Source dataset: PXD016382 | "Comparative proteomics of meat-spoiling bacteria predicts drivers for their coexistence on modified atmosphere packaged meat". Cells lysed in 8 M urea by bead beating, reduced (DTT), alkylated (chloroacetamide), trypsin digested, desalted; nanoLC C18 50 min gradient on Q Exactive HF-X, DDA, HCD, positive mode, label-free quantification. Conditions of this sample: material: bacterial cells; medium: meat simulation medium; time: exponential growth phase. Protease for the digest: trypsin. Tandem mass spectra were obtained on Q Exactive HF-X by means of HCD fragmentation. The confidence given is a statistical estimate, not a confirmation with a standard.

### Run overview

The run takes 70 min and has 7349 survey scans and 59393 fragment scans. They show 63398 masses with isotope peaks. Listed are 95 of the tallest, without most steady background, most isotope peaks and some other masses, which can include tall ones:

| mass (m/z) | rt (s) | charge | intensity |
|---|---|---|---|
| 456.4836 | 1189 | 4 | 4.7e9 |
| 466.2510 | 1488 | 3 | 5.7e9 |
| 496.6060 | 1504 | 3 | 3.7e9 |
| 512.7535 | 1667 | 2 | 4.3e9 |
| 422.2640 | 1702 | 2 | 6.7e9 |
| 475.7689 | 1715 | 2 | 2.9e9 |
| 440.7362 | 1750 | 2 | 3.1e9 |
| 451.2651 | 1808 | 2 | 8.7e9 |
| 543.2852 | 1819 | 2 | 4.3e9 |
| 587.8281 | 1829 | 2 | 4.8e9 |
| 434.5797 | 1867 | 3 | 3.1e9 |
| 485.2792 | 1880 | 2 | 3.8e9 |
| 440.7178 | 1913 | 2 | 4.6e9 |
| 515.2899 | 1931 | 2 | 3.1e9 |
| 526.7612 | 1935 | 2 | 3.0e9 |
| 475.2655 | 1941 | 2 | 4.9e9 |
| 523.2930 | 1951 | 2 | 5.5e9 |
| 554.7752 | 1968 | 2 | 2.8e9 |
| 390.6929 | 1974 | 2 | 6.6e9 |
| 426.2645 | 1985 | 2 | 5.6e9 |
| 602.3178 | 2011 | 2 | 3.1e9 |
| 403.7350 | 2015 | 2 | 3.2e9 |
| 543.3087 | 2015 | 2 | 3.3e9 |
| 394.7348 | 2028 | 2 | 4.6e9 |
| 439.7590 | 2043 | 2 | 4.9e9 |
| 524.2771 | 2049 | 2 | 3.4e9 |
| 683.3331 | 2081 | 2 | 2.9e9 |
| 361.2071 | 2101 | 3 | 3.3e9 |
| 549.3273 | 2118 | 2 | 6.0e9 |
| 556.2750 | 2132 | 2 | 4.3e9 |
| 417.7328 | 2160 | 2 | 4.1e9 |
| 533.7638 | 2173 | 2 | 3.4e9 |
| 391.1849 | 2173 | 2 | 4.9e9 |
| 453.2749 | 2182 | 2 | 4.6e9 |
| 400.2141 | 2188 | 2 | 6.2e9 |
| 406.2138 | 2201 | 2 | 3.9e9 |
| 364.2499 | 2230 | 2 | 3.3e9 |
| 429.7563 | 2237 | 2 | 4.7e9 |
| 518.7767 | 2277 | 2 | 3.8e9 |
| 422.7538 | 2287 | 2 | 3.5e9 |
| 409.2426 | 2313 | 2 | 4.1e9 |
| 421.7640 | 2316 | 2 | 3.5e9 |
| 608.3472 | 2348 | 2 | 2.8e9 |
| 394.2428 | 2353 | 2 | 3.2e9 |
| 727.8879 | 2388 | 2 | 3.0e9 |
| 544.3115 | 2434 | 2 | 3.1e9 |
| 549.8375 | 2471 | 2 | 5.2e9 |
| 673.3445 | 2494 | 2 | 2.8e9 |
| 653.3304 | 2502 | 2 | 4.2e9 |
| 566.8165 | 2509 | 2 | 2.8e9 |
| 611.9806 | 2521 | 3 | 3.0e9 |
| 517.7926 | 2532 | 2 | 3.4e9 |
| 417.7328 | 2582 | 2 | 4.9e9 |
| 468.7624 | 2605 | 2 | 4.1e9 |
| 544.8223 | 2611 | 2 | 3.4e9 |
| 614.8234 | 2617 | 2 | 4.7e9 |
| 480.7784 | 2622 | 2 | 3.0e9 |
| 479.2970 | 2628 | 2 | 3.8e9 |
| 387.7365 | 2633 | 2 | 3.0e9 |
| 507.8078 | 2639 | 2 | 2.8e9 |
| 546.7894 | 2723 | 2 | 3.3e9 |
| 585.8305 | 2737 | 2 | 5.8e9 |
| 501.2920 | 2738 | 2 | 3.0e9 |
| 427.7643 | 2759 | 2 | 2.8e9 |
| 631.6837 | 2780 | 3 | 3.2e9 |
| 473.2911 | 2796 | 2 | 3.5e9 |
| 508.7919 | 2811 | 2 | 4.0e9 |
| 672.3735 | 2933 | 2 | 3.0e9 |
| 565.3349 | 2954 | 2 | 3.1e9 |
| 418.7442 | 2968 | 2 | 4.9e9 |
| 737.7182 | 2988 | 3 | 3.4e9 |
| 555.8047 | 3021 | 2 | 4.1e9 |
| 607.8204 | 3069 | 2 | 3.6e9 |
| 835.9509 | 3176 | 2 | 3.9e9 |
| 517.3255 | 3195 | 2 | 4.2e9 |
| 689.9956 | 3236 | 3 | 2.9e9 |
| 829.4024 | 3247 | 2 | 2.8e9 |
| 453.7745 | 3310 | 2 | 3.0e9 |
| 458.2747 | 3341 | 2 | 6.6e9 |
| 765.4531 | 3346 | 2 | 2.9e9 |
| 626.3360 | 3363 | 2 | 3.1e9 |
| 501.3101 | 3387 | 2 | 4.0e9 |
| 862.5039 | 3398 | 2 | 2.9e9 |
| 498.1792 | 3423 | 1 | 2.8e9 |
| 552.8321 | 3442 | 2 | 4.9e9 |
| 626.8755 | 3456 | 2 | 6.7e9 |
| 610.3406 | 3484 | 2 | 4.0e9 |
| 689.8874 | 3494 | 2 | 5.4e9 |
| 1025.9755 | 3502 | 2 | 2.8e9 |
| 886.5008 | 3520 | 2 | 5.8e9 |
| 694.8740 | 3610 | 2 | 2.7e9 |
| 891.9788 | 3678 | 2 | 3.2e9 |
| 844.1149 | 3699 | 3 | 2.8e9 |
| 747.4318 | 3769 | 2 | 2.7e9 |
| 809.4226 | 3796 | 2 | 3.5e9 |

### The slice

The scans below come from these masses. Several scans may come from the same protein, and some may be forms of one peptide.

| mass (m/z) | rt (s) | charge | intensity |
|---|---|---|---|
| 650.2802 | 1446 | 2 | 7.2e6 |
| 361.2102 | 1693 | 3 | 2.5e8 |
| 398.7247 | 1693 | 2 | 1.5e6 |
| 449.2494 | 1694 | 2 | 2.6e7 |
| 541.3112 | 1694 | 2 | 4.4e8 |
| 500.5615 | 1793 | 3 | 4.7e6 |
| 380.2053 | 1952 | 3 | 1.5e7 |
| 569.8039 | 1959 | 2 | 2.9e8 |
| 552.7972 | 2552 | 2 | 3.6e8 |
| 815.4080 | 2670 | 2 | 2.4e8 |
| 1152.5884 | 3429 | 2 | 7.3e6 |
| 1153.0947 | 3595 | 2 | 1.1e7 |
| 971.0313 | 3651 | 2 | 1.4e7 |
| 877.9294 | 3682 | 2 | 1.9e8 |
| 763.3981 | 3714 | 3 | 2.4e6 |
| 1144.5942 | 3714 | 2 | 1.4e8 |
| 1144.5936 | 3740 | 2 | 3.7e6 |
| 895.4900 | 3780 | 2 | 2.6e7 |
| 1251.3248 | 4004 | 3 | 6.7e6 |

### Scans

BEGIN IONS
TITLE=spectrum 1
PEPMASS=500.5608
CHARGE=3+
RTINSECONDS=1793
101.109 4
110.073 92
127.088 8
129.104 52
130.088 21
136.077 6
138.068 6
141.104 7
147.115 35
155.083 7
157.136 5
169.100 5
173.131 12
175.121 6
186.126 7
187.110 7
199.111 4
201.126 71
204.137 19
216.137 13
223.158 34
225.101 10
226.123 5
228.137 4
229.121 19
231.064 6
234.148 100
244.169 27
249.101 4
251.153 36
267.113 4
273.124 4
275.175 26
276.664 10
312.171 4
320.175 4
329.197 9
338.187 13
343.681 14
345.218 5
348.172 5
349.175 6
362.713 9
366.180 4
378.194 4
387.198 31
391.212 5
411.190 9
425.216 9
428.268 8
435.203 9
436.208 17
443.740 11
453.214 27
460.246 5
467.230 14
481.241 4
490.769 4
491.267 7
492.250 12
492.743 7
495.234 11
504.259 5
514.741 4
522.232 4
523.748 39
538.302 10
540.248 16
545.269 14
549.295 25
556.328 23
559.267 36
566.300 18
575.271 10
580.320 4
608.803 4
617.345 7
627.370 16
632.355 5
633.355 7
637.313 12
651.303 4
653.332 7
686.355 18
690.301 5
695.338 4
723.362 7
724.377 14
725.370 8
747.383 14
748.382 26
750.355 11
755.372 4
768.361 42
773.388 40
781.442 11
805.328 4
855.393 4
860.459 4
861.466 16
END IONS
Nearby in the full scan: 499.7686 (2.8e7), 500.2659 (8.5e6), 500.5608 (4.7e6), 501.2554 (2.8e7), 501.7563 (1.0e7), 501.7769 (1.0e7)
Match: SIHEIDDDDDTPK - very high
Source protein: Probable DNA-directed RNA polymerase subunit delta (rpoE, A0AB35G128)
Fragment matches:
147.115	y1
244.169	y2
345.218	y3
460.246	y4
575.271	y5
690.301	y6
805.328	y7
201.126	b2
338.187	b3
467.230	b4
580.320	b5
695.338	b6
348.172	b6++
129.104	y1-H2O
130.088	y1-NH3
320.175	b3-H2O
173.131	a2
101.109	imm(K)
110.073	imm(H)

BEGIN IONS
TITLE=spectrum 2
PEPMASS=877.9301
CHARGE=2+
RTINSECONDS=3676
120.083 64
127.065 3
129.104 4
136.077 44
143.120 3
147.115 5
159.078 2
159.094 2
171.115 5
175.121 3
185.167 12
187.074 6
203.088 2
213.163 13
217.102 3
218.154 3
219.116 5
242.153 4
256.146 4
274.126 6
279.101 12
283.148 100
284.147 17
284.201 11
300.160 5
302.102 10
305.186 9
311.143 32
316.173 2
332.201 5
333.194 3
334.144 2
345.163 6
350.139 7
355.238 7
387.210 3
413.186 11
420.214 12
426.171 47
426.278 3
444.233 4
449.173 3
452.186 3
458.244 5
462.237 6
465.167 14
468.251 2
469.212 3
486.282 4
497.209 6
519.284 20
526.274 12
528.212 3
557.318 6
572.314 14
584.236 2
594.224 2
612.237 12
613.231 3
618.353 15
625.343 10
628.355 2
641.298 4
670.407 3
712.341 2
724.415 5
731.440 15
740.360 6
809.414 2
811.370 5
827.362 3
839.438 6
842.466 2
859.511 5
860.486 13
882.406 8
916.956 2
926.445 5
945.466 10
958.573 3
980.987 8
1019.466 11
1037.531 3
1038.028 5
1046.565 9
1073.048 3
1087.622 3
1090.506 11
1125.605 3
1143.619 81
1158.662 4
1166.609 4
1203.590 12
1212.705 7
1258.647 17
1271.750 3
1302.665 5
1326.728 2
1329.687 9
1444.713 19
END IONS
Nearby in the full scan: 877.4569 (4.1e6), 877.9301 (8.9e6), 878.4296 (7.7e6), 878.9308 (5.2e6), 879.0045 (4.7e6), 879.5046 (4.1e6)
Match: FYDADPWELVVDSAK - very high
Source protein: NADH-dependent butanol dehydrogenase A (C122C_1198, A0ABM9UZW7)
Fragment matches:
147.115	y1
218.154	y2
305.186	y3
420.214	y4
519.284	y5
618.353	y6
731.440	y7
860.486	y8
1046.565	y9
1143.619	y10
572.314	y10++
1258.647	y11
1329.687	y12
1444.713	y13
311.143	b2
426.171	b3
497.209	b4
612.237	b5
129.104	y1-H2O
842.466	y8-H2O
1125.605	y10-H2O
594.224	b5-H2O
283.148	a2
469.212	a4
159.078	internal-SA
187.074	internal-DA
279.101	internal-YD
302.102	internal-DAD
350.139	internal-YDA
413.186	internal-PWE
465.167	internal-YDAD
526.274	internal-PWEL
528.212	internal-DPWE
625.343	internal-PWELV
724.415	internal-PWELVV
120.083	imm(F)
136.077	imm(Y)
159.094	imm(W)
Likely interfering peptide: IVAAMALAGSENSLVLAHAAYDETGR/3 at m/z 877.46, with y1 175.121, b2 213.163, b3 284.201, y3 333.194, b4 355.238, y4 462.237, b5 486.282, b6 557.318, b7 670.407, y7 811.370, y8 882.406, y9 1019.466, y10 1090.506, y11 1203.590, y12 1302.665

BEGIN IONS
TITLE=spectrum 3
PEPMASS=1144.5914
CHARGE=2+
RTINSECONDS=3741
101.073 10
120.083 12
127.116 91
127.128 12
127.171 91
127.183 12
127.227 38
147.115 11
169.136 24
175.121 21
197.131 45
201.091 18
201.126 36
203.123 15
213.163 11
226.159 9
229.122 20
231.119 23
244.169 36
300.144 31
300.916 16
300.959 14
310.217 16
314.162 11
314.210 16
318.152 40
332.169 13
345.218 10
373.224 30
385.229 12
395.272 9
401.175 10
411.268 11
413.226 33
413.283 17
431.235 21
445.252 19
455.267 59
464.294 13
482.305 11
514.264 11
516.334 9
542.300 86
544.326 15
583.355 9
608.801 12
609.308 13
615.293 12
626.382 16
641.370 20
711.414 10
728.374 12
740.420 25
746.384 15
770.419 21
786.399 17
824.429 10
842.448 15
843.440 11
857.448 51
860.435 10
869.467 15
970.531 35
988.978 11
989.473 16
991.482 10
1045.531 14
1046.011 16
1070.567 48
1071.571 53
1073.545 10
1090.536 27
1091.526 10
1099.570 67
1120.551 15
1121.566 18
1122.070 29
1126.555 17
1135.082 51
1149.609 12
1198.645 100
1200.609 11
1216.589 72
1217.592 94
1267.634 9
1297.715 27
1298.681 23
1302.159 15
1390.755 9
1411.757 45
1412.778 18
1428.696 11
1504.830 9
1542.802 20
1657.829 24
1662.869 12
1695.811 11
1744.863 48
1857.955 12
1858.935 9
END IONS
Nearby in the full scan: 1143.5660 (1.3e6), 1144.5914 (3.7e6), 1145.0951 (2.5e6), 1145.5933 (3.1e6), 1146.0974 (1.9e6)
Match: VMSLLSDMNVVELSEVSPNPK - very high
Source protein: NADH-dependent butanol dehydrogenase A (C122C_1198, A0ABM9UZW7)
Fragment matches:
147.115	y1
244.169	y2
455.267	y4
542.300	y5
641.370	y6
770.419	y7
857.448	y8
970.531	y9
1099.570	y10
1198.645	y11
1297.715	y12
1411.757	y13
1542.802	y14
1657.829	y15
1744.863	y16
1857.955	y17
231.119	b2
318.152	b3
431.235	b4
544.326	b5
746.384	b7
1090.536	b10
226.159	y2-H2O
300.144	b3-H2O
413.226	b4-H2O
728.374	b7-H2O
203.123	a2
314.210	internal-SLL
332.169	internal-MSL
445.252	internal-MSLL

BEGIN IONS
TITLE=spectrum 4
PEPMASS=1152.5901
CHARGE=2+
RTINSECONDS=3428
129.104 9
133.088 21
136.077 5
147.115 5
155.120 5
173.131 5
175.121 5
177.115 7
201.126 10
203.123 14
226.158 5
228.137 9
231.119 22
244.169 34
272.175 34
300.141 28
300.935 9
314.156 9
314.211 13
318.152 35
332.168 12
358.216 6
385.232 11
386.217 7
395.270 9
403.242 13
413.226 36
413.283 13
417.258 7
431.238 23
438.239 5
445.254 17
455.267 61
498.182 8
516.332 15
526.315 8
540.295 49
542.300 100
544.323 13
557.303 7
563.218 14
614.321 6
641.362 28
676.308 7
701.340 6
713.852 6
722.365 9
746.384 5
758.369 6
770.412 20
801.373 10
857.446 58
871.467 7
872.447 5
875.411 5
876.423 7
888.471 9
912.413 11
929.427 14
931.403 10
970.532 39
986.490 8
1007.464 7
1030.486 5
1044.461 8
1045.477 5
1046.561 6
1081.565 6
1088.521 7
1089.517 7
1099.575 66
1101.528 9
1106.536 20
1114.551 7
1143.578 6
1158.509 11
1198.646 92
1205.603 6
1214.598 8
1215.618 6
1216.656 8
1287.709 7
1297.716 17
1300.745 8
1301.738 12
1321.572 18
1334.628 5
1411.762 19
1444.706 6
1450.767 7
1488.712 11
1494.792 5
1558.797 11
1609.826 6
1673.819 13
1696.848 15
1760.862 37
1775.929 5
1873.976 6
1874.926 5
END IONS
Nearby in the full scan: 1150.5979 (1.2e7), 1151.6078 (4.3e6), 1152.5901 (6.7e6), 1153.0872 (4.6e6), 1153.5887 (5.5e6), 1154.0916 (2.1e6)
Against scan 3, the neutral mass is about 16.00 Da heavier. Recurring here: scan 3's y5, y7, y8, y9, y10, y11, y12 and y13. Shifted by that mass: scan 3's b10 to 1106.536, y14 to 1558.797, y15 to 1673.819, y16 to 1760.862.
Match: VMSLLSDM(ox)NVVELSEVSPNPK - very high
Source protein: NADH-dependent butanol dehydrogenase A (C122C_1198, A0ABM9UZW7)
Fragment matches:
147.115	y1
244.169	y2
358.216	y3
455.267	y4
542.300	y5
770.412	y7
857.446	y8
970.532	y9
1099.575	y10
1198.646	y11
1297.716	y12
1411.762	y13
1558.797	y14
1673.819	y15
1760.862	y16
231.119	b2
318.152	b3
431.238	b4
544.323	b5
746.384	b7
1007.464	b9
1106.536	b10
1205.603	b11
129.104	y1-H2O
226.158	y2-H2O
438.239	y4-NH3
1081.565	y10-H2O
1494.792	y14-CH4SO
1609.826	y15-CH4SO
300.141	b3-H2O
413.226	b4-H2O
526.315	b5-H2O
875.411	b8-H2O
1088.521	b10-H2O
1089.517	b10-NH3
203.123	a2
403.242	a4
1143.578	precursor-H2O++
173.131	internal-SL-CO
201.126	internal-SL
314.156	internal-MSL-H2O
314.211	internal-SLL
332.168	internal-MSL
445.254	internal-MSLL
Likely interfering peptide: AEDTNPDLYAAVDAVSEKLER/2 at m/z 1153.58, with y1 175.121, y9 1046.561, y12 1287.709, y13 1450.767, y16 1775.929

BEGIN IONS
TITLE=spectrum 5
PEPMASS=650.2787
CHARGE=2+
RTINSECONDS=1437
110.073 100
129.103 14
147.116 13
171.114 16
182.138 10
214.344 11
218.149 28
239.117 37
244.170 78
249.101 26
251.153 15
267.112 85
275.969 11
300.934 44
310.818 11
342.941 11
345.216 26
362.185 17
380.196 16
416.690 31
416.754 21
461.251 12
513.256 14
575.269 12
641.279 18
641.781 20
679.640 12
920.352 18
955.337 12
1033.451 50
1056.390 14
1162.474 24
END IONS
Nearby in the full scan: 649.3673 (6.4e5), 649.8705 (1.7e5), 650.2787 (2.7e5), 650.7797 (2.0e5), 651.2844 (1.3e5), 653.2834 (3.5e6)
Against scan 1, the neutral mass is about 200.12 Da lighter. Shared peaks include that scan's y1, y2, y3 and y5. Moved by the same mass: that scan's b4 to 267.112 (b2 here), b5 to 380.196 (b3 here).
Match: HEIDDDDDTPK - very high
Source protein: Probable DNA-directed RNA polymerase subunit delta (rpoE, A0AB35G128)
Fragment matches:
147.116	y1
244.170	y2
345.216	y3
575.269	y5
920.352	y8
1033.451	y9
1162.474	y10
267.112	b2
380.196	b3
955.337	b8
1056.390	b9
129.103	y1-H2O
249.101	b2-H2O
362.185	b3-H2O
239.117	a2
641.279	precursor-H2O++
110.073	imm(H)
641.781	precursor-H2O++ isotope

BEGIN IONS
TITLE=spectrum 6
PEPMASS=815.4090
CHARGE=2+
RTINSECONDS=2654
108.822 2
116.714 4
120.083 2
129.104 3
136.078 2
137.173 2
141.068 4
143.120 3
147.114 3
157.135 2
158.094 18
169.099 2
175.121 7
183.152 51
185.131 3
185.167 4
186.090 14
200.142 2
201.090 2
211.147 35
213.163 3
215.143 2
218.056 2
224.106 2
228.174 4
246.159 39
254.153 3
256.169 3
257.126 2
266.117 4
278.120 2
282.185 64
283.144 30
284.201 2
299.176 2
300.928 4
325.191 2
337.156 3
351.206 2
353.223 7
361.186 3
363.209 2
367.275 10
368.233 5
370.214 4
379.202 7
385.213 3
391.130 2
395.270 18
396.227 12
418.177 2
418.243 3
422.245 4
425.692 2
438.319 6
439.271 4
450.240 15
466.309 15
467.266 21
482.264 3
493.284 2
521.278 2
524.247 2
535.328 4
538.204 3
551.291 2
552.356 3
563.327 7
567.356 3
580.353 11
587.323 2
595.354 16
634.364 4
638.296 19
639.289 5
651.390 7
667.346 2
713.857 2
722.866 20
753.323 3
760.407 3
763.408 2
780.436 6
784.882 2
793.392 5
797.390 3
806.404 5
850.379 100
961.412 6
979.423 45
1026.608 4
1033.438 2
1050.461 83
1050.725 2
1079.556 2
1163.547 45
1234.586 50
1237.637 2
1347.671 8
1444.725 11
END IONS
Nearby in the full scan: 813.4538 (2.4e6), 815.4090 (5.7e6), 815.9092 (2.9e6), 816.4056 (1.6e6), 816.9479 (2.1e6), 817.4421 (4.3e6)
Match: NAPIALAEPDNYDAR - very high
Source protein: NADH-dependent butanol dehydrogenase A (C122C_1198, A0ABM9UZW7)
Fragment matches:
175.121	y1
246.159	y2
361.186	y3
524.247	y4
638.296	y5
753.323	y6
850.379	y7
425.692	y7++
979.423	y8
1050.461	y9
1163.547	y10
1234.586	y11
1347.671	y12
1444.725	y13
722.866	y13++
186.090	b2
283.144	b3
396.227	b4
467.266	b5
580.353	b6
651.390	b7
780.436	b8
961.412	y8-H2O
1033.438	y9-NH3
713.857	y13-H2O++
266.117	b3-NH3
379.202	b4-NH3
450.240	b5-NH3
563.327	b6-NH3
634.364	b7-NH3
763.408	b8-NH3
158.094	a2
368.233	a4
439.271	a5
552.356	a6
806.404	precursor-H2O++
157.135	internal-IA-CO
169.099	internal-AP
183.152	internal-PI-CO
185.131	internal-IA
201.090	internal-AE
211.147	internal-PI
256.169	internal-ALA
282.185	internal-API
353.223	internal-APIA
385.213	internal-ALAE
395.270	internal-PIAL
466.309	internal-PIALA
595.354	internal-PIALAE
136.078	imm(Y)

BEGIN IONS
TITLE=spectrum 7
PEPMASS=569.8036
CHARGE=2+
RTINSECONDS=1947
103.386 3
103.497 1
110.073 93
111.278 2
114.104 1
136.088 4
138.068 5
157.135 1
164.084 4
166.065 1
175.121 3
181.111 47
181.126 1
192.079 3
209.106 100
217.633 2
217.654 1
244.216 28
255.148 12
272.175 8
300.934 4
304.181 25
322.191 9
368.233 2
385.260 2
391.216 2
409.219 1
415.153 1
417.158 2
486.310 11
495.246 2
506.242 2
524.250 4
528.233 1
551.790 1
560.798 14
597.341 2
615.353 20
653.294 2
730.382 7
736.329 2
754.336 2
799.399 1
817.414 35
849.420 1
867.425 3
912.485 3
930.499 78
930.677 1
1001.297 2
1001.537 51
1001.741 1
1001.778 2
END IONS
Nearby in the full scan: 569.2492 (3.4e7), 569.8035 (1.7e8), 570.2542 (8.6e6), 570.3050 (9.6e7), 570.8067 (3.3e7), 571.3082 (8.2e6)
Match: HALSDETLPR - very high
Source protein: NADH-dependent butanol dehydrogenase A (C122C_1198, A0ABM9UZW7)
Fragment matches:
175.121	y1
272.175	y2
385.260	y3
486.310	y4
615.353	y5
730.382	y6
817.414	y7
930.499	y8
1001.537	y9
209.106	b2
322.191	b3
409.219	b4
524.250	b5
653.294	b6
867.425	b8
255.148	y2-NH3
368.233	y3-NH3
597.341	y5-H2O
799.399	y7-H2O
912.485	y8-H2O
304.181	b3-H2O
391.216	b4-H2O
506.242	b5-H2O
736.329	b7-H2O
849.420	b8-H2O
181.111	a2
560.798	precursor-H2O++
110.073	imm(H)

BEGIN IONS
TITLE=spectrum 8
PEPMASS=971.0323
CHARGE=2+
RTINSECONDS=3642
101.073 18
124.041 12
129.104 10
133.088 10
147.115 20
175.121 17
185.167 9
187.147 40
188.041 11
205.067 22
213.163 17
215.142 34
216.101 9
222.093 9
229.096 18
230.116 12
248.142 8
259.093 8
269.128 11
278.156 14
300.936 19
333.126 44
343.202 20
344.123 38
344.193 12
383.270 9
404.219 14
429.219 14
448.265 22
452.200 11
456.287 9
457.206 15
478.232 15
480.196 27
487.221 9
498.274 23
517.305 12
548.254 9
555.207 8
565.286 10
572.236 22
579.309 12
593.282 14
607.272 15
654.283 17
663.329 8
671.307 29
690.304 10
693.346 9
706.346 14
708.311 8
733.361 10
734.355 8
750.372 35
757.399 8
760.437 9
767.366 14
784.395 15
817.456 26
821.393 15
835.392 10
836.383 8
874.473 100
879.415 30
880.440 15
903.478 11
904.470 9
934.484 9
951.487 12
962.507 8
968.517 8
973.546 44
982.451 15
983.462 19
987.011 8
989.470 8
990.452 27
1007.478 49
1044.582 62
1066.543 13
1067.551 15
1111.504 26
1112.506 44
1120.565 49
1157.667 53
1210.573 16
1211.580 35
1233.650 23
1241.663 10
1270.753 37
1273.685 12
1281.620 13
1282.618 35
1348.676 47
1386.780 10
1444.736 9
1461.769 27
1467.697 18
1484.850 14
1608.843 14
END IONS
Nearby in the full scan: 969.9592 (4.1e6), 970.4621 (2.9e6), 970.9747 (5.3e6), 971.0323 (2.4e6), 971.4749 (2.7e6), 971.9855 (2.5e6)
Match: NNDIDVILAVGGGSVIDAAK - very high
Source protein: NADH-dependent butanol dehydrogenase A (C122C_1198, A0ABM9UZW7)
Fragment matches:
147.115	y1
404.219	y4
517.305	y5
817.456	y9
874.473	y10
973.546	y11
1044.582	y12
1157.667	y13
1270.753	y14
1484.850	y16
229.096	b2
344.123	b3
457.206	b4
572.236	b5
671.307	b6
784.395	b7
968.517	b9
129.104	y1-H2O
555.207	b5-NH3
654.283	b6-NH3
767.366	b7-NH3
951.487	b9-NH3
Likely interfering peptide: GM(ox)QFLDLIQEGNMGLMK/2 at m/z 970.98, with b2 205.067, y2 278.156, b3 333.126, y4 448.265, b4 480.196, y5 579.309, b5 593.282, y6 693.346, b6 708.311, y7 750.372, b7 821.393, y8 879.415, b8 934.484, y9 1007.478, y10 1120.565, y11 1233.650, y12 1348.676, y13 1461.769, y14 1608.843

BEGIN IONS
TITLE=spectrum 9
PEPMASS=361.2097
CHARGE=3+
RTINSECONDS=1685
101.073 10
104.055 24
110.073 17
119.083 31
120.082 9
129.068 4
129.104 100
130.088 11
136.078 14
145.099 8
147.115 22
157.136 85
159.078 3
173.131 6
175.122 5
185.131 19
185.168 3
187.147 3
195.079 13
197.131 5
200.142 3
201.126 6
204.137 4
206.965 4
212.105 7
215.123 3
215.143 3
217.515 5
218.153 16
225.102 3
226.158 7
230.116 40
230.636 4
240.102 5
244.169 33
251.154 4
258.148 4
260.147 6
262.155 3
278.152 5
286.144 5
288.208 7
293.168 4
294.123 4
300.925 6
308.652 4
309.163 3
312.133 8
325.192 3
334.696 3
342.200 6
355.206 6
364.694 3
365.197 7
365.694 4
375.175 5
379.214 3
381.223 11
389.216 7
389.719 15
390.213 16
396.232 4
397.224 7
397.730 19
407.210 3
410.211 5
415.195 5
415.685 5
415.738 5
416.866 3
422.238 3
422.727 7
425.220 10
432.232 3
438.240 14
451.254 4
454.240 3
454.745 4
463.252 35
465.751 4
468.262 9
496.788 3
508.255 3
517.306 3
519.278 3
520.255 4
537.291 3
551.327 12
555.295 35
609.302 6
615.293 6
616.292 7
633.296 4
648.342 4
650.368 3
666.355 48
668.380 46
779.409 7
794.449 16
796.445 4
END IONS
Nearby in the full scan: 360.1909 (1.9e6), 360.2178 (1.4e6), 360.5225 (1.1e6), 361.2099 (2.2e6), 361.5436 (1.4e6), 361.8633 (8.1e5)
Match: ALTQLSSHPK - very high
Source protein: Probable DNA-directed RNA polymerase subunit delta (rpoE, A0AB35G128)
Fragment matches:
147.115	y1
244.169	y2
468.262	y4
555.295	y5
278.152	y5++
668.380	y6
334.696	y6++
796.445	y7
185.131	b2
129.104	y1-H2O
130.088	y1-NH3
226.158	y2-H2O
537.291	y5-H2O
650.368	y6-H2O
779.409	y7-NH3
389.719	y7-H2O++
390.213	y7-NH3++
496.788	y9-H2O++
396.232	b4-H2O
157.136	a2
355.206	precursor-H2O+++
294.123	internal-SSH-H2O
312.133	internal-SSH
425.220	internal-LSSH
101.073	imm(Q)
110.073	imm(H)

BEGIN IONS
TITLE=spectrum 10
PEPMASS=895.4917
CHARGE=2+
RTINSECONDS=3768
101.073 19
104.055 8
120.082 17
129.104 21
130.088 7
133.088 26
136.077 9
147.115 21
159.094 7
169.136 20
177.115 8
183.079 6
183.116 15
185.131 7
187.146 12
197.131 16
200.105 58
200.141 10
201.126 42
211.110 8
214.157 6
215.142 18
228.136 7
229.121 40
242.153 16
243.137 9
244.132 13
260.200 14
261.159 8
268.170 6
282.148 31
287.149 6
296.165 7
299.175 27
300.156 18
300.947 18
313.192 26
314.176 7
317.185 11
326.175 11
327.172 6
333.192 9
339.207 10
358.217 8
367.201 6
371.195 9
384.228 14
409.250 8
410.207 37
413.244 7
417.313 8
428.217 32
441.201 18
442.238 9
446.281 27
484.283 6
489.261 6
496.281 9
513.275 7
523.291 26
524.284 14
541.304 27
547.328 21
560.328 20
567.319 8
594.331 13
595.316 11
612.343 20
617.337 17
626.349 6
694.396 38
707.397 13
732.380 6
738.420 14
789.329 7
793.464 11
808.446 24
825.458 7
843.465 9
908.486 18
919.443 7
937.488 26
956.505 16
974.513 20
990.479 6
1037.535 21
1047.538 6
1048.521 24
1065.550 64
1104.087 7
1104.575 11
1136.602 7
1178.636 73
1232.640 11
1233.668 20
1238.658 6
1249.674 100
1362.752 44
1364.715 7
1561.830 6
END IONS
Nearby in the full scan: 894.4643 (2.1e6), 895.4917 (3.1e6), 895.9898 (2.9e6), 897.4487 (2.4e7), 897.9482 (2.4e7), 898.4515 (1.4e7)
Match: EVAQLAIQETFNWIK - very high
Source protein: NADH-dependent butanol dehydrogenase A (C122C_1198, A0ABM9UZW7)
Fragment matches:
147.115	y1
260.200	y2
446.281	y3
560.328	y4
707.397	y5
808.446	y6
937.488	y7
1065.550	y8
1178.636	y9
1249.674	y10
1362.752	y11
229.121	b2
300.156	b3
428.217	b4
541.304	b5
612.343	b6
129.104	y1-H2O
130.088	y1-NH3
1047.538	y8-H2O
1048.521	y8-NH3
1232.640	y10-NH3
211.110	b2-H2O
282.148	b3-H2O
410.207	b4-H2O
523.291	b5-H2O
524.284	b5-NH3
594.331	b6-H2O
595.316	b6-NH3
201.126	a2
185.131	internal-LA
200.105	internal-AQ
214.157	internal-QL-CO
242.153	internal-QL
299.175	internal-VAQ
313.192	internal-AQL
371.195	internal-IQE
384.228	internal-AQLA
442.238	internal-AIQE
101.073	imm(Q)
120.082	imm(F)
159.094	imm(W)

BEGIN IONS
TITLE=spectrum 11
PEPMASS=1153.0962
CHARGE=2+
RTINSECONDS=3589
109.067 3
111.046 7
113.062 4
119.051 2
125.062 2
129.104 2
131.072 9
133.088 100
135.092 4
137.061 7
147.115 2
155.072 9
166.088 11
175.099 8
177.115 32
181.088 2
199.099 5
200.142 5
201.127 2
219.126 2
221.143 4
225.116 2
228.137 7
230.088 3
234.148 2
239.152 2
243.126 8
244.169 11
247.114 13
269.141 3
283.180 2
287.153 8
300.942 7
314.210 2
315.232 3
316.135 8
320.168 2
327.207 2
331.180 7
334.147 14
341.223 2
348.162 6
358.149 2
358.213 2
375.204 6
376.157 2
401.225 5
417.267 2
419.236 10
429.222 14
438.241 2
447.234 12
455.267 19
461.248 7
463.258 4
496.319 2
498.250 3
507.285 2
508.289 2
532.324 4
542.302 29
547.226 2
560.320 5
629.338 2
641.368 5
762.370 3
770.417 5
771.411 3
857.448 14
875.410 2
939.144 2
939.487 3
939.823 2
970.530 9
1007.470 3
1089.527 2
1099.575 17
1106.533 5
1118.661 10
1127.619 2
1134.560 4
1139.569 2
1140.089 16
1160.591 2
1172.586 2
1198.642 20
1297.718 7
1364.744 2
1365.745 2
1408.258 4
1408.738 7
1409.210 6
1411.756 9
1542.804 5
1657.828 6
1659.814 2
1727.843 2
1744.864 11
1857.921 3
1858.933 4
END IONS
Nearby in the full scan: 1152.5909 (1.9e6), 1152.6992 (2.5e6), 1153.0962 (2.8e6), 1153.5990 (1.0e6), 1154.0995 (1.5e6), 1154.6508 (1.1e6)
Match: VM(ox)SLLSDMNVVELSEVSPNPK with an M+1 precursor - very high
Source protein: NADH-dependent butanol dehydrogenase A (C122C_1198, A0ABM9UZW7)
Fragment matches:
147.115	y1
244.169	y2
358.213	y3
455.267	y4
542.302	y5
641.368	y6
770.417	y7
857.448	y8
970.530	y9
1099.575	y10
1198.642	y11
1297.718	y12
1411.756	y13
1542.804	y14
1657.828	y15
1744.864	y16
247.114	b2
334.147	b3
447.234	b4
560.320	b5
762.370	b7
1007.470	b9
1106.533	b10
129.104	y1-H2O
438.241	y4-NH3
1727.843	y16-NH3
316.135	b3-H2O
429.222	b4-H2O
496.319	b5-CH4SO
629.338	b6-H2O
875.410	b8-H2O
419.236	a4
532.324	a5
314.210	internal-SLL
348.162	internal-M(ox)SL
461.248	internal-M(ox)SLL

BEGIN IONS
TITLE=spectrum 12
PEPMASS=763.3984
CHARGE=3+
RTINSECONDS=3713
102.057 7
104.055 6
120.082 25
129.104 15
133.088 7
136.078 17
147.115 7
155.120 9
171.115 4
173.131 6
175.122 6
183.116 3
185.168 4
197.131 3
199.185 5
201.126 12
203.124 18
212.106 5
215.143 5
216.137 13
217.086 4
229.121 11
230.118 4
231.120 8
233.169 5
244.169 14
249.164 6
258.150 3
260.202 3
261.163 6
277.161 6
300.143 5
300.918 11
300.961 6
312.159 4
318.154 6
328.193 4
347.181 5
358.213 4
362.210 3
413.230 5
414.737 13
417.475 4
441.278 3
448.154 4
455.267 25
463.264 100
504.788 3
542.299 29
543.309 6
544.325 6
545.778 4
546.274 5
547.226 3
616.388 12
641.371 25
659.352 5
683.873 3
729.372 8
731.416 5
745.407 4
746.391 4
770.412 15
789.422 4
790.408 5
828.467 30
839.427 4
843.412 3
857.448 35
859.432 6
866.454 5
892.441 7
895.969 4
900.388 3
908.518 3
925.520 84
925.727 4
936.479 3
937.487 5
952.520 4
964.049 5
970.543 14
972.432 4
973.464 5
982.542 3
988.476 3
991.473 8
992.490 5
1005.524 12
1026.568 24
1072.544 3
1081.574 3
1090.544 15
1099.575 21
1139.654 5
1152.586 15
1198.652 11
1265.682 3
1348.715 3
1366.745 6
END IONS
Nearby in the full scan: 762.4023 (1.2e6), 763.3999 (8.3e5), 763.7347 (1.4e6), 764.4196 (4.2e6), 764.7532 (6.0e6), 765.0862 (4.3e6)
The same neutral mass as scan 3, in a different charge state and at about the same time. Shared peaks include scan 3's y4, y5, y6, y7, y8, y9, y10 and y11.
Match: VMSLLSDMNVVELSEVSPNPK - very high
Source protein: NADH-dependent butanol dehydrogenase A (C122C_1198, A0ABM9UZW7)
Fragment matches:
147.115	y1
244.169	y2
358.213	y3
455.267	y4
542.299	y5
641.371	y6
770.412	y7
857.448	y8
970.543	y9
1099.575	y10
1198.652	y11
231.120	b2
318.154	b3
544.325	b5
746.391	b7
991.473	b9
1090.544	b10
129.104	y1-H2O
952.520	y9-H2O
1081.574	y10-H2O
300.143	b3-H2O
413.230	b4-H2O
973.464	b9-H2O
1072.544	b10-H2O
203.124	a2
328.193	internal-VVE
441.278	internal-VVEL
448.154	internal-SDMN
102.057	imm(E)
104.055	imm(M)

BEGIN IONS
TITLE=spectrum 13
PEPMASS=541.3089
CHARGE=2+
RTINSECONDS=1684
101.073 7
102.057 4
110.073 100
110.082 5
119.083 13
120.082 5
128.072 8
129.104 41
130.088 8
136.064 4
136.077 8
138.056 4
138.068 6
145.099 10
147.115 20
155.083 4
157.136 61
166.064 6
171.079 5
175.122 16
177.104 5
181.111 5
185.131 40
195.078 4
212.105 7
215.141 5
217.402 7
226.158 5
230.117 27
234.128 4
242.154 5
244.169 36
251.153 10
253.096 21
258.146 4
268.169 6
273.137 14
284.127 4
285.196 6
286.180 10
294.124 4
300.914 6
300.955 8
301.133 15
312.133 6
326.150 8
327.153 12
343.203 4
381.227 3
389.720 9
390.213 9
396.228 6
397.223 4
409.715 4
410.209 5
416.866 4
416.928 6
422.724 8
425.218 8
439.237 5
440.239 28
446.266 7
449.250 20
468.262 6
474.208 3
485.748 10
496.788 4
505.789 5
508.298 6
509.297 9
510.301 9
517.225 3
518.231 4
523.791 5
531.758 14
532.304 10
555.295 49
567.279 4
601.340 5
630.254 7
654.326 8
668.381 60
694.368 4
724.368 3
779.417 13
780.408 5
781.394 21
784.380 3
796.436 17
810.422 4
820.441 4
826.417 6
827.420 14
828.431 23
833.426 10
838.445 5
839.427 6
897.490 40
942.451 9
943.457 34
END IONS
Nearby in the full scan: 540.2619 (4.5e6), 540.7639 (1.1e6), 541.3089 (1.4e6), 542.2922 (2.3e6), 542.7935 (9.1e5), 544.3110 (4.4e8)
Same neutral mass as scan 9, at another charge and at about the same time. Shared peaks include scan 9's b2, y1, y2, y4, y5, y6 and y7.
Match: ALTQLSSHPK - very high
Source protein: Probable DNA-directed RNA polymerase subunit delta (rpoE, A0AB35G128)
Fragment matches:
147.115	y1
244.169	y2
381.227	y3
468.262	y4
555.295	y5
668.381	y6
796.436	y7
897.490	y8
449.250	y8++
505.789	y9++
185.131	b2
286.180	b3
838.445	b8
129.104	y1-H2O
130.088	y1-NH3
226.158	y2-H2O
779.417	y7-NH3
389.720	y7-H2O++
390.213	y7-NH3++
440.239	y8-H2O++
496.788	y9-H2O++
268.169	b3-H2O
396.228	b4-H2O
510.301	b5-NH3
820.441	b8-H2O
157.136	a2
532.304	precursor-H2O++
212.105	internal-TQ-H2O
215.141	internal-LT
230.117	internal-TQ
242.154	internal-QL
294.124	internal-SSH-H2O
312.133	internal-SSH
343.203	internal-LTQ
425.218	internal-LSSH
101.073	imm(Q)
110.073	imm(H)

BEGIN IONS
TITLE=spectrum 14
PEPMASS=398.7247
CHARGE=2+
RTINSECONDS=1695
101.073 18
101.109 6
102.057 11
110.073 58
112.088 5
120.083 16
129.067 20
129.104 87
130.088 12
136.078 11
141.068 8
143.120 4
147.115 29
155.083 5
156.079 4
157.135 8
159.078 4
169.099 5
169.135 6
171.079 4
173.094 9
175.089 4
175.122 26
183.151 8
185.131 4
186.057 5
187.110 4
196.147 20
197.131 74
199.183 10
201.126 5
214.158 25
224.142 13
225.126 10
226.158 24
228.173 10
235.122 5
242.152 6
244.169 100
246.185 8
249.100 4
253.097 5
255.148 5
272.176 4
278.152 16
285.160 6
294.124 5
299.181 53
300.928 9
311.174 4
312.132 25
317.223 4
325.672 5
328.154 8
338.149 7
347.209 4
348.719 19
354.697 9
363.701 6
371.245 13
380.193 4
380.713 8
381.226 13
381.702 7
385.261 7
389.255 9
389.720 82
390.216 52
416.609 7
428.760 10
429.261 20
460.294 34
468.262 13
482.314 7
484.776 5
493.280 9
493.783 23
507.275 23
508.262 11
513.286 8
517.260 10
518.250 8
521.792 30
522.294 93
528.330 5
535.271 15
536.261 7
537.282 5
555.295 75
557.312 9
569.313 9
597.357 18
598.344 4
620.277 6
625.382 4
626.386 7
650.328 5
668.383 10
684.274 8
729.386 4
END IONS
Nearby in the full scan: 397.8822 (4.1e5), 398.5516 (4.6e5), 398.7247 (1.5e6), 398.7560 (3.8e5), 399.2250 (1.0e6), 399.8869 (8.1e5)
Against scan 13, the neutral mass is about 285.17 Da lighter. The two peak together, so the shorter may have broken off the longer in the ion source. The peaks in common include scan 13's y1, y2, y3, y4, y5 and y6.
Match: QLSSHPK - very high
Source protein: Probable DNA-directed RNA polymerase subunit delta (rpoE, A0AB35G128)
Fragment matches:
147.115	y1
244.169	y2
381.226	y3
468.262	y4
555.295	y5
278.152	y5++
668.383	y6
242.152	b2
650.328	b6
325.672	b6++
129.104	y1-H2O
130.088	y1-NH3
226.158	y2-H2O
537.282	y5-H2O
224.142	b2-H2O
225.126	b2-NH3
311.174	b3-H2O
535.271	b5-H2O
536.261	b5-NH3
101.073	a1
214.158	a2
389.720	precursor-H2O++
390.216	precursor-NH3++
294.124	internal-SSH-H2O
312.132	internal-SSH
101.109	imm(K)
110.073	imm(H)

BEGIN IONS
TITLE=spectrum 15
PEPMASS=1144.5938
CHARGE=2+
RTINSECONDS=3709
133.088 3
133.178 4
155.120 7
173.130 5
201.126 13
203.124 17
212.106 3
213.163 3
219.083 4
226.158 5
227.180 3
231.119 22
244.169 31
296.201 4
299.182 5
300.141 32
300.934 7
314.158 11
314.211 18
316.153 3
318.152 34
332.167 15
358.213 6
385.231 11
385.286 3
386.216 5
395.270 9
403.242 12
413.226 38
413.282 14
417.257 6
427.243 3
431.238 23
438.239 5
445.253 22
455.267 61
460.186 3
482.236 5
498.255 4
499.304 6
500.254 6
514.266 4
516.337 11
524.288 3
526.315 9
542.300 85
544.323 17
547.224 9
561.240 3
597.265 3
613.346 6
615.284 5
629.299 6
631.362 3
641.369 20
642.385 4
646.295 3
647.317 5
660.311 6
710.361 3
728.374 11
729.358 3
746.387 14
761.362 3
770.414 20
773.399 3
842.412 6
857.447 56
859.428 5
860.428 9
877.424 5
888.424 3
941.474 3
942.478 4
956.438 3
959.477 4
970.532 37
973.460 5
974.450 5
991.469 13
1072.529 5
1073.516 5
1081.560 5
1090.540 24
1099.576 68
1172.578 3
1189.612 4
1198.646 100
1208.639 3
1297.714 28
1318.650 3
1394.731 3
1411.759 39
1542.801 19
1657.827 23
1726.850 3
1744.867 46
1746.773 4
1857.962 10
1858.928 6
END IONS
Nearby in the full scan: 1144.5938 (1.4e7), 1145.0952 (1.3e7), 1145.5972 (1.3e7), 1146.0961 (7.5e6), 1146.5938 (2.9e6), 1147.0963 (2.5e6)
The same neutral mass as scan 12, in a different charge state and at about the same time. Recurring here: scan 12's y4, y5, y6, y7, y8, y9, y10 and y11.
Match: VMSLLSDMNVVELSEVSPNPK - very high
Source protein: NADH-dependent butanol dehydrogenase A (C122C_1198, A0ABM9UZW7)
Fragment matches:
244.169	y2
358.213	y3
455.267	y4
542.300	y5
641.369	y6
770.414	y7
857.447	y8
970.532	y9
1099.576	y10
1198.646	y11
1297.714	y12
1411.759	y13
1542.801	y14
1657.827	y15
1744.867	y16
1857.962	y17
231.119	b2
318.152	b3
431.238	b4
544.323	b5
631.362	b6
746.387	b7
877.424	b8
991.469	b9
1090.540	b10
1189.612	b11
1318.650	b12
226.158	y2-H2O
438.239	y4-NH3
524.288	y5-H2O
1081.560	y10-H2O
1394.731	y13-NH3
1726.850	y16-H2O
300.141	b3-H2O
413.226	b4-H2O
526.315	b5-H2O
613.346	b6-H2O
728.374	b7-H2O
973.460	b9-H2O
974.450	b9-NH3
1072.529	b10-H2O
1073.516	b10-NH3
1172.578	b11-NH3
203.124	a2
403.242	a4
173.130	internal-SL-CO
201.126	internal-SL
212.106	internal-PN
219.083	internal-MS
227.180	internal-LL
296.201	internal-SLL-H2O
314.158	internal-MSL-H2O
314.211	internal-SLL
316.153	internal-LSD
332.167	internal-MSL
445.253	internal-MSLL

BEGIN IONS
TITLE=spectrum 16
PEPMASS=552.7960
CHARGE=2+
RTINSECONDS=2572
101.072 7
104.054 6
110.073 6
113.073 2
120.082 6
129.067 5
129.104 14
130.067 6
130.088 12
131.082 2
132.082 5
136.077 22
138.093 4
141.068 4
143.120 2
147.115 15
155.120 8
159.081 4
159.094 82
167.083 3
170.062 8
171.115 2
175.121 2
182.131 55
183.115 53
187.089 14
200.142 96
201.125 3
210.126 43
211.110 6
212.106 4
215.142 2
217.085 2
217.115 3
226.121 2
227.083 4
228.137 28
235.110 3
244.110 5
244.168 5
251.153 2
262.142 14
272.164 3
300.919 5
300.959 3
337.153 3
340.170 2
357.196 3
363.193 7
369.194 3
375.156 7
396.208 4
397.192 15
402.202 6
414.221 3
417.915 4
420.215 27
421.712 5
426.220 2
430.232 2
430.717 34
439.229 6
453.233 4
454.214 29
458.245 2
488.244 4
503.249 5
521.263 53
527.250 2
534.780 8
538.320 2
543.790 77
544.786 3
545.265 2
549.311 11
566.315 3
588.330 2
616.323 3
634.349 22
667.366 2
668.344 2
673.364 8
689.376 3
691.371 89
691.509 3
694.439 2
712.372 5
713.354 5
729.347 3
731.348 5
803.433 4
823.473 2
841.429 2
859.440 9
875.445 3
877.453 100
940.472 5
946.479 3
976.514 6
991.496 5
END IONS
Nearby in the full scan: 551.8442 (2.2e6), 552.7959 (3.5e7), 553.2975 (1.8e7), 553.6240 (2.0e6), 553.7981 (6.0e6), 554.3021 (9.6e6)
Match: QVWGLTGTDK - very high
Source protein: NADH-dependent butanol dehydrogenase A (C122C_1198, A0ABM9UZW7)
Fragment matches:
147.115	y1
262.142	y2
363.193	y3
420.215	y4
521.263	y5
634.349	y6
691.371	y7
877.453	y8
439.229	y8++
976.514	y9
228.137	b2
414.221	b3
129.104	y1-H2O
130.088	y1-NH3
402.202	y4-H2O
503.249	y5-H2O
673.364	y7-H2O
859.440	y8-H2O
430.717	y8-NH3++
210.126	b2-H2O
211.110	b2-NH3
396.208	b3-H2O
397.192	b3-NH3
453.233	b4-H2O
454.214	b4-NH3
566.315	b5-H2O
667.366	b6-H2O
668.344	b6-NH3
940.472	b9-H2O
101.072	a1
200.142	a2
543.790	precursor-H2O++
143.120	internal-GL-CO
171.115	internal-GL
215.142	internal-LT
217.085	internal-TD
244.110	internal-WG
272.164	internal-GLT
357.196	internal-WGL
375.156	internal-TGTD
458.245	internal-WGLT
159.094	imm(W)

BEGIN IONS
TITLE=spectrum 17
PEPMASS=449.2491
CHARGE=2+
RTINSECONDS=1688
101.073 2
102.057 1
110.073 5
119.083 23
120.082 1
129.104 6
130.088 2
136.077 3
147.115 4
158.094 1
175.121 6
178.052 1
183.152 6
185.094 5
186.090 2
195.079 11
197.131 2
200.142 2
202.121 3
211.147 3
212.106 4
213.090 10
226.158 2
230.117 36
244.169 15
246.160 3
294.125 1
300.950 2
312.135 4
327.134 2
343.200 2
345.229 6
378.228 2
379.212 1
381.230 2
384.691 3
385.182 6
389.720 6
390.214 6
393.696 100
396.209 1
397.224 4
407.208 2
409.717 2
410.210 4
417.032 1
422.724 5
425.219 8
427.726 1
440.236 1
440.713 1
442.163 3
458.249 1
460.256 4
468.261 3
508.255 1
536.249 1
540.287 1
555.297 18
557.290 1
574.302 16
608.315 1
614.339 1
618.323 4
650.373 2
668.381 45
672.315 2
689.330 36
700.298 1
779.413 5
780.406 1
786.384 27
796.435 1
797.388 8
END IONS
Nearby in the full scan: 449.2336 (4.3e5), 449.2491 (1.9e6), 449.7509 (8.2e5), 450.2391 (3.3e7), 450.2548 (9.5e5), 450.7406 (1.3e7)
Compared with scan 14, the neutral mass is about 101.05 Da heavier. The two peak together, so the shorter may have broken off the longer in the ion source. Shared peaks include scan 14's y1, y2, y3, y4, y5 and y6. Moved by the same mass: that scan's b2 to 343.200 (b3 here).
Match: TQLSSHPK - very high
Source protein: Probable DNA-directed RNA polymerase subunit delta (rpoE, A0AB35G128)
Fragment matches:
147.115	y1
244.169	y2
381.230	y3
468.261	y4
555.297	y5
668.381	y6
796.435	y7
230.117	b2
343.200	b3
129.104	y1-H2O
130.088	y1-NH3
226.158	y2-H2O
650.373	y6-H2O
779.413	y7-NH3
389.720	y7-H2O++
390.214	y7-NH3++
212.106	b2-H2O
213.090	b2-NH3
202.121	a2
294.125	internal-SSH-H2O
312.135	internal-SSH
425.219	internal-LSSH
101.073	imm(Q)
110.073	imm(H)

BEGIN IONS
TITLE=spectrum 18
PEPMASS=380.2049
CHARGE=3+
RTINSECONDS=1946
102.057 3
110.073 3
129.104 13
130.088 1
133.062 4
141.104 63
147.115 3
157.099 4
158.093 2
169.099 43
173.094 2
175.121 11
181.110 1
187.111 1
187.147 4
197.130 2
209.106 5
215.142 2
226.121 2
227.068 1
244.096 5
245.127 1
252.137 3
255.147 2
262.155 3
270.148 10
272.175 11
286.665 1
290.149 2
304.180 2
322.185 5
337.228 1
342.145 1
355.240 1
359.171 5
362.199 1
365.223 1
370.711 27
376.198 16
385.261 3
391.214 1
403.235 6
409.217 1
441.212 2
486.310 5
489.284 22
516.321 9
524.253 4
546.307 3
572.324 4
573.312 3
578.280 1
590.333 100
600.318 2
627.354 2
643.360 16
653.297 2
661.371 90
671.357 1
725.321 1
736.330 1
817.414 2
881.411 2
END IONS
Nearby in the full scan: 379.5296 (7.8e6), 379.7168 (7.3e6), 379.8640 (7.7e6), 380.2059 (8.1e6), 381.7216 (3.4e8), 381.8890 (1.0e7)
Same neutral mass as scan 7, at another charge and at about the same time. Recurring here: scan 7's b2, b5, b6, y1, y2, y3, y4 and y7.
Match: HALSDETLPR - high
Source protein: NADH-dependent butanol dehydrogenase A (C122C_1198, A0ABM9UZW7)
Fragment matches:
175.121	y1
272.175	y2
385.261	y3
486.310	y4
817.414	y7
209.106	b2
524.253	b5
653.297	b6
158.093	y1-NH3
255.147	y2-NH3
304.180	b3-H2O
391.214	b4-H2O
736.330	b7-H2O
181.110	a2
102.057	imm(E)
110.073	imm(H)

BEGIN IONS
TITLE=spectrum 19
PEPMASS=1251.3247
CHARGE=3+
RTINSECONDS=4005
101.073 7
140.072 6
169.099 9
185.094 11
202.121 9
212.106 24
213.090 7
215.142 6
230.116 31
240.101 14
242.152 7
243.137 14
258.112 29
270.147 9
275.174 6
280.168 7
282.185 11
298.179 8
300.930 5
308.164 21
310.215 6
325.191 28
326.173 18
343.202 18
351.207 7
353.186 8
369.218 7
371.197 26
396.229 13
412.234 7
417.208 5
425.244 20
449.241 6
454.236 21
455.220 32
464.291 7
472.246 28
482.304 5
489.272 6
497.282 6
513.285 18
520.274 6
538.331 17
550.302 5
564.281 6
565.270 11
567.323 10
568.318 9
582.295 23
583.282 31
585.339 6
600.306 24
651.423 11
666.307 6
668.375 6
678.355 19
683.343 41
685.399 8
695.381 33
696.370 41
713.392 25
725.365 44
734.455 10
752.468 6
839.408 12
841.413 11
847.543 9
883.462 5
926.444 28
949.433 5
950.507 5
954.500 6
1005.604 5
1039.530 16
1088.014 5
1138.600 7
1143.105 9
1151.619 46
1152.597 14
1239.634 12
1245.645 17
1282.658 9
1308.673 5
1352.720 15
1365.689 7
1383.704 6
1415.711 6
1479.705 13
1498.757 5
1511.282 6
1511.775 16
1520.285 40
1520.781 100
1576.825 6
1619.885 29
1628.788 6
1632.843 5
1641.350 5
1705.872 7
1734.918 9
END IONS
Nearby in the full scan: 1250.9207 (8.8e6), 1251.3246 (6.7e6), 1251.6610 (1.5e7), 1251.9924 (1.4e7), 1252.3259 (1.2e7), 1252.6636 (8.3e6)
Match: QTIEQLPLVDILTLSATGTEMNTGSVISNPDTHQK - very high
Source protein: NADH-dependent butanol dehydrogenase A (C122C_1198, A0ABM9UZW7)
Fragment matches:
275.174	y2
412.234	y3
513.285	y4
725.365	y6
839.408	y7
926.444	y8
1039.530	y9
1138.600	y10
1282.658	y12
1383.704	y13
1628.788	y15
1088.014	y21++
1365.689	y26++
1520.285	y29++
1576.825	y30++
230.116	b2
343.202	b3
472.246	b4
600.306	b5
713.392	b6
683.343	y13-H2O++
1511.282	y29-H2O++
1511.775	y29-NH3++
212.106	b2-H2O
213.090	b2-NH3
325.191	b3-H2O
326.173	b3-NH3
454.236	b4-H2O
455.220	b4-NH3
582.295	b5-H2O
583.282	b5-NH3
695.381	b6-H2O
696.370	b6-NH3
101.073	a1
202.121	a2
685.399	a6
1245.645	precursor-NH3+++
215.142	internal-TI
240.101	internal-EQ-H2O
242.152	internal-QL
243.137	internal-IE
258.112	internal-EQ
310.215	internal-PLV
353.186	internal-IEQ-H2O
371.197	internal-IEQ
425.244	internal-PLVD
538.331	internal-PLVDI
1520.781	y29++ isotope

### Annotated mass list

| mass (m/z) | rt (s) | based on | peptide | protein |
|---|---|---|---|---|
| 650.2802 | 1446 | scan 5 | HEIDDDDDTPK | rpoE |
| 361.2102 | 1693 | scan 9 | ALTQLSSHPK | rpoE |
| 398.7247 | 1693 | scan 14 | QLSSHPK | rpoE |
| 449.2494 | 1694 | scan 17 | TQLSSHPK | rpoE |
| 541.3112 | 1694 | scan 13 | ALTQLSSHPK | rpoE |
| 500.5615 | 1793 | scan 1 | SIHEIDDDDDTPK | rpoE |
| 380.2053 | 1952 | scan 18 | HALSDETLPR | NADH-dependent butanol dehydrogenase A (A0ABM9UZW7) |
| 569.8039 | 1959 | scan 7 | HALSDETLPR | NADH-dependent butanol dehydrogenase A (A0ABM9UZW7) |
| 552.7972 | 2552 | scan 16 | QVWGLTGTDK | NADH-dependent butanol dehydrogenase A (A0ABM9UZW7) |
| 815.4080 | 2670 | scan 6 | NAPIALAEPDNYDAR | NADH-dependent butanol dehydrogenase A (A0ABM9UZW7) |
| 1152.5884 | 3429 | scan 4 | VMSLLSDM(ox)NVVELSEVSPNPK | NADH-dependent butanol dehydrogenase A (A0ABM9UZW7) |
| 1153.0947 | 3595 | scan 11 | VM(ox)SLLSDMNVVELSEVSPNPK with an M+1 precursor | NADH-dependent butanol dehydrogenase A (A0ABM9UZW7) |
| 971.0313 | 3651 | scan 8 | NNDIDVILAVGGGSVIDAAK | NADH-dependent butanol dehydrogenase A (A0ABM9UZW7) |
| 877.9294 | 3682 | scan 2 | FYDADPWELVVDSAK | NADH-dependent butanol dehydrogenase A (A0ABM9UZW7) |
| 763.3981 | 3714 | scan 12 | VMSLLSDMNVVELSEVSPNPK | NADH-dependent butanol dehydrogenase A (A0ABM9UZW7) |
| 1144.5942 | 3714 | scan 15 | VMSLLSDMNVVELSEVSPNPK | NADH-dependent butanol dehydrogenase A (A0ABM9UZW7) |
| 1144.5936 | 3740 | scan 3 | VMSLLSDMNVVELSEVSPNPK | NADH-dependent butanol dehydrogenase A (A0ABM9UZW7) |
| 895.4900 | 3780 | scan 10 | EVAQLAIQETFNWIK | NADH-dependent butanol dehydrogenase A (A0ABM9UZW7) |
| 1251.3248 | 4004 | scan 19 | QTIEQLPLVDILTLSATGTEMNTGSVISNPDTHQK | NADH-dependent butanol dehydrogenase A (A0ABM9UZW7) |

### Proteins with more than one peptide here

- Scans 1, 5, 9, 13, 14 and 17: 5 peptides of Probable DNA-directed RNA polymerase subunit delta (rpoE, A0AB35G128). These scans cover residues 2-11 and 90-102 of its 193 residues.
- Scans 2, 3, 4, 6, 7, 8, 10, 11, 12, 15, 16, 18 and 19: 8 peptides of NADH-dependent butanol dehydrogenase A (C122C_1198, A0ABM9UZW7). These scans cover residues 53-73, 86-105, 112-126, 128-162, 227-241, 295-304 and 311-335 of its 395 residues.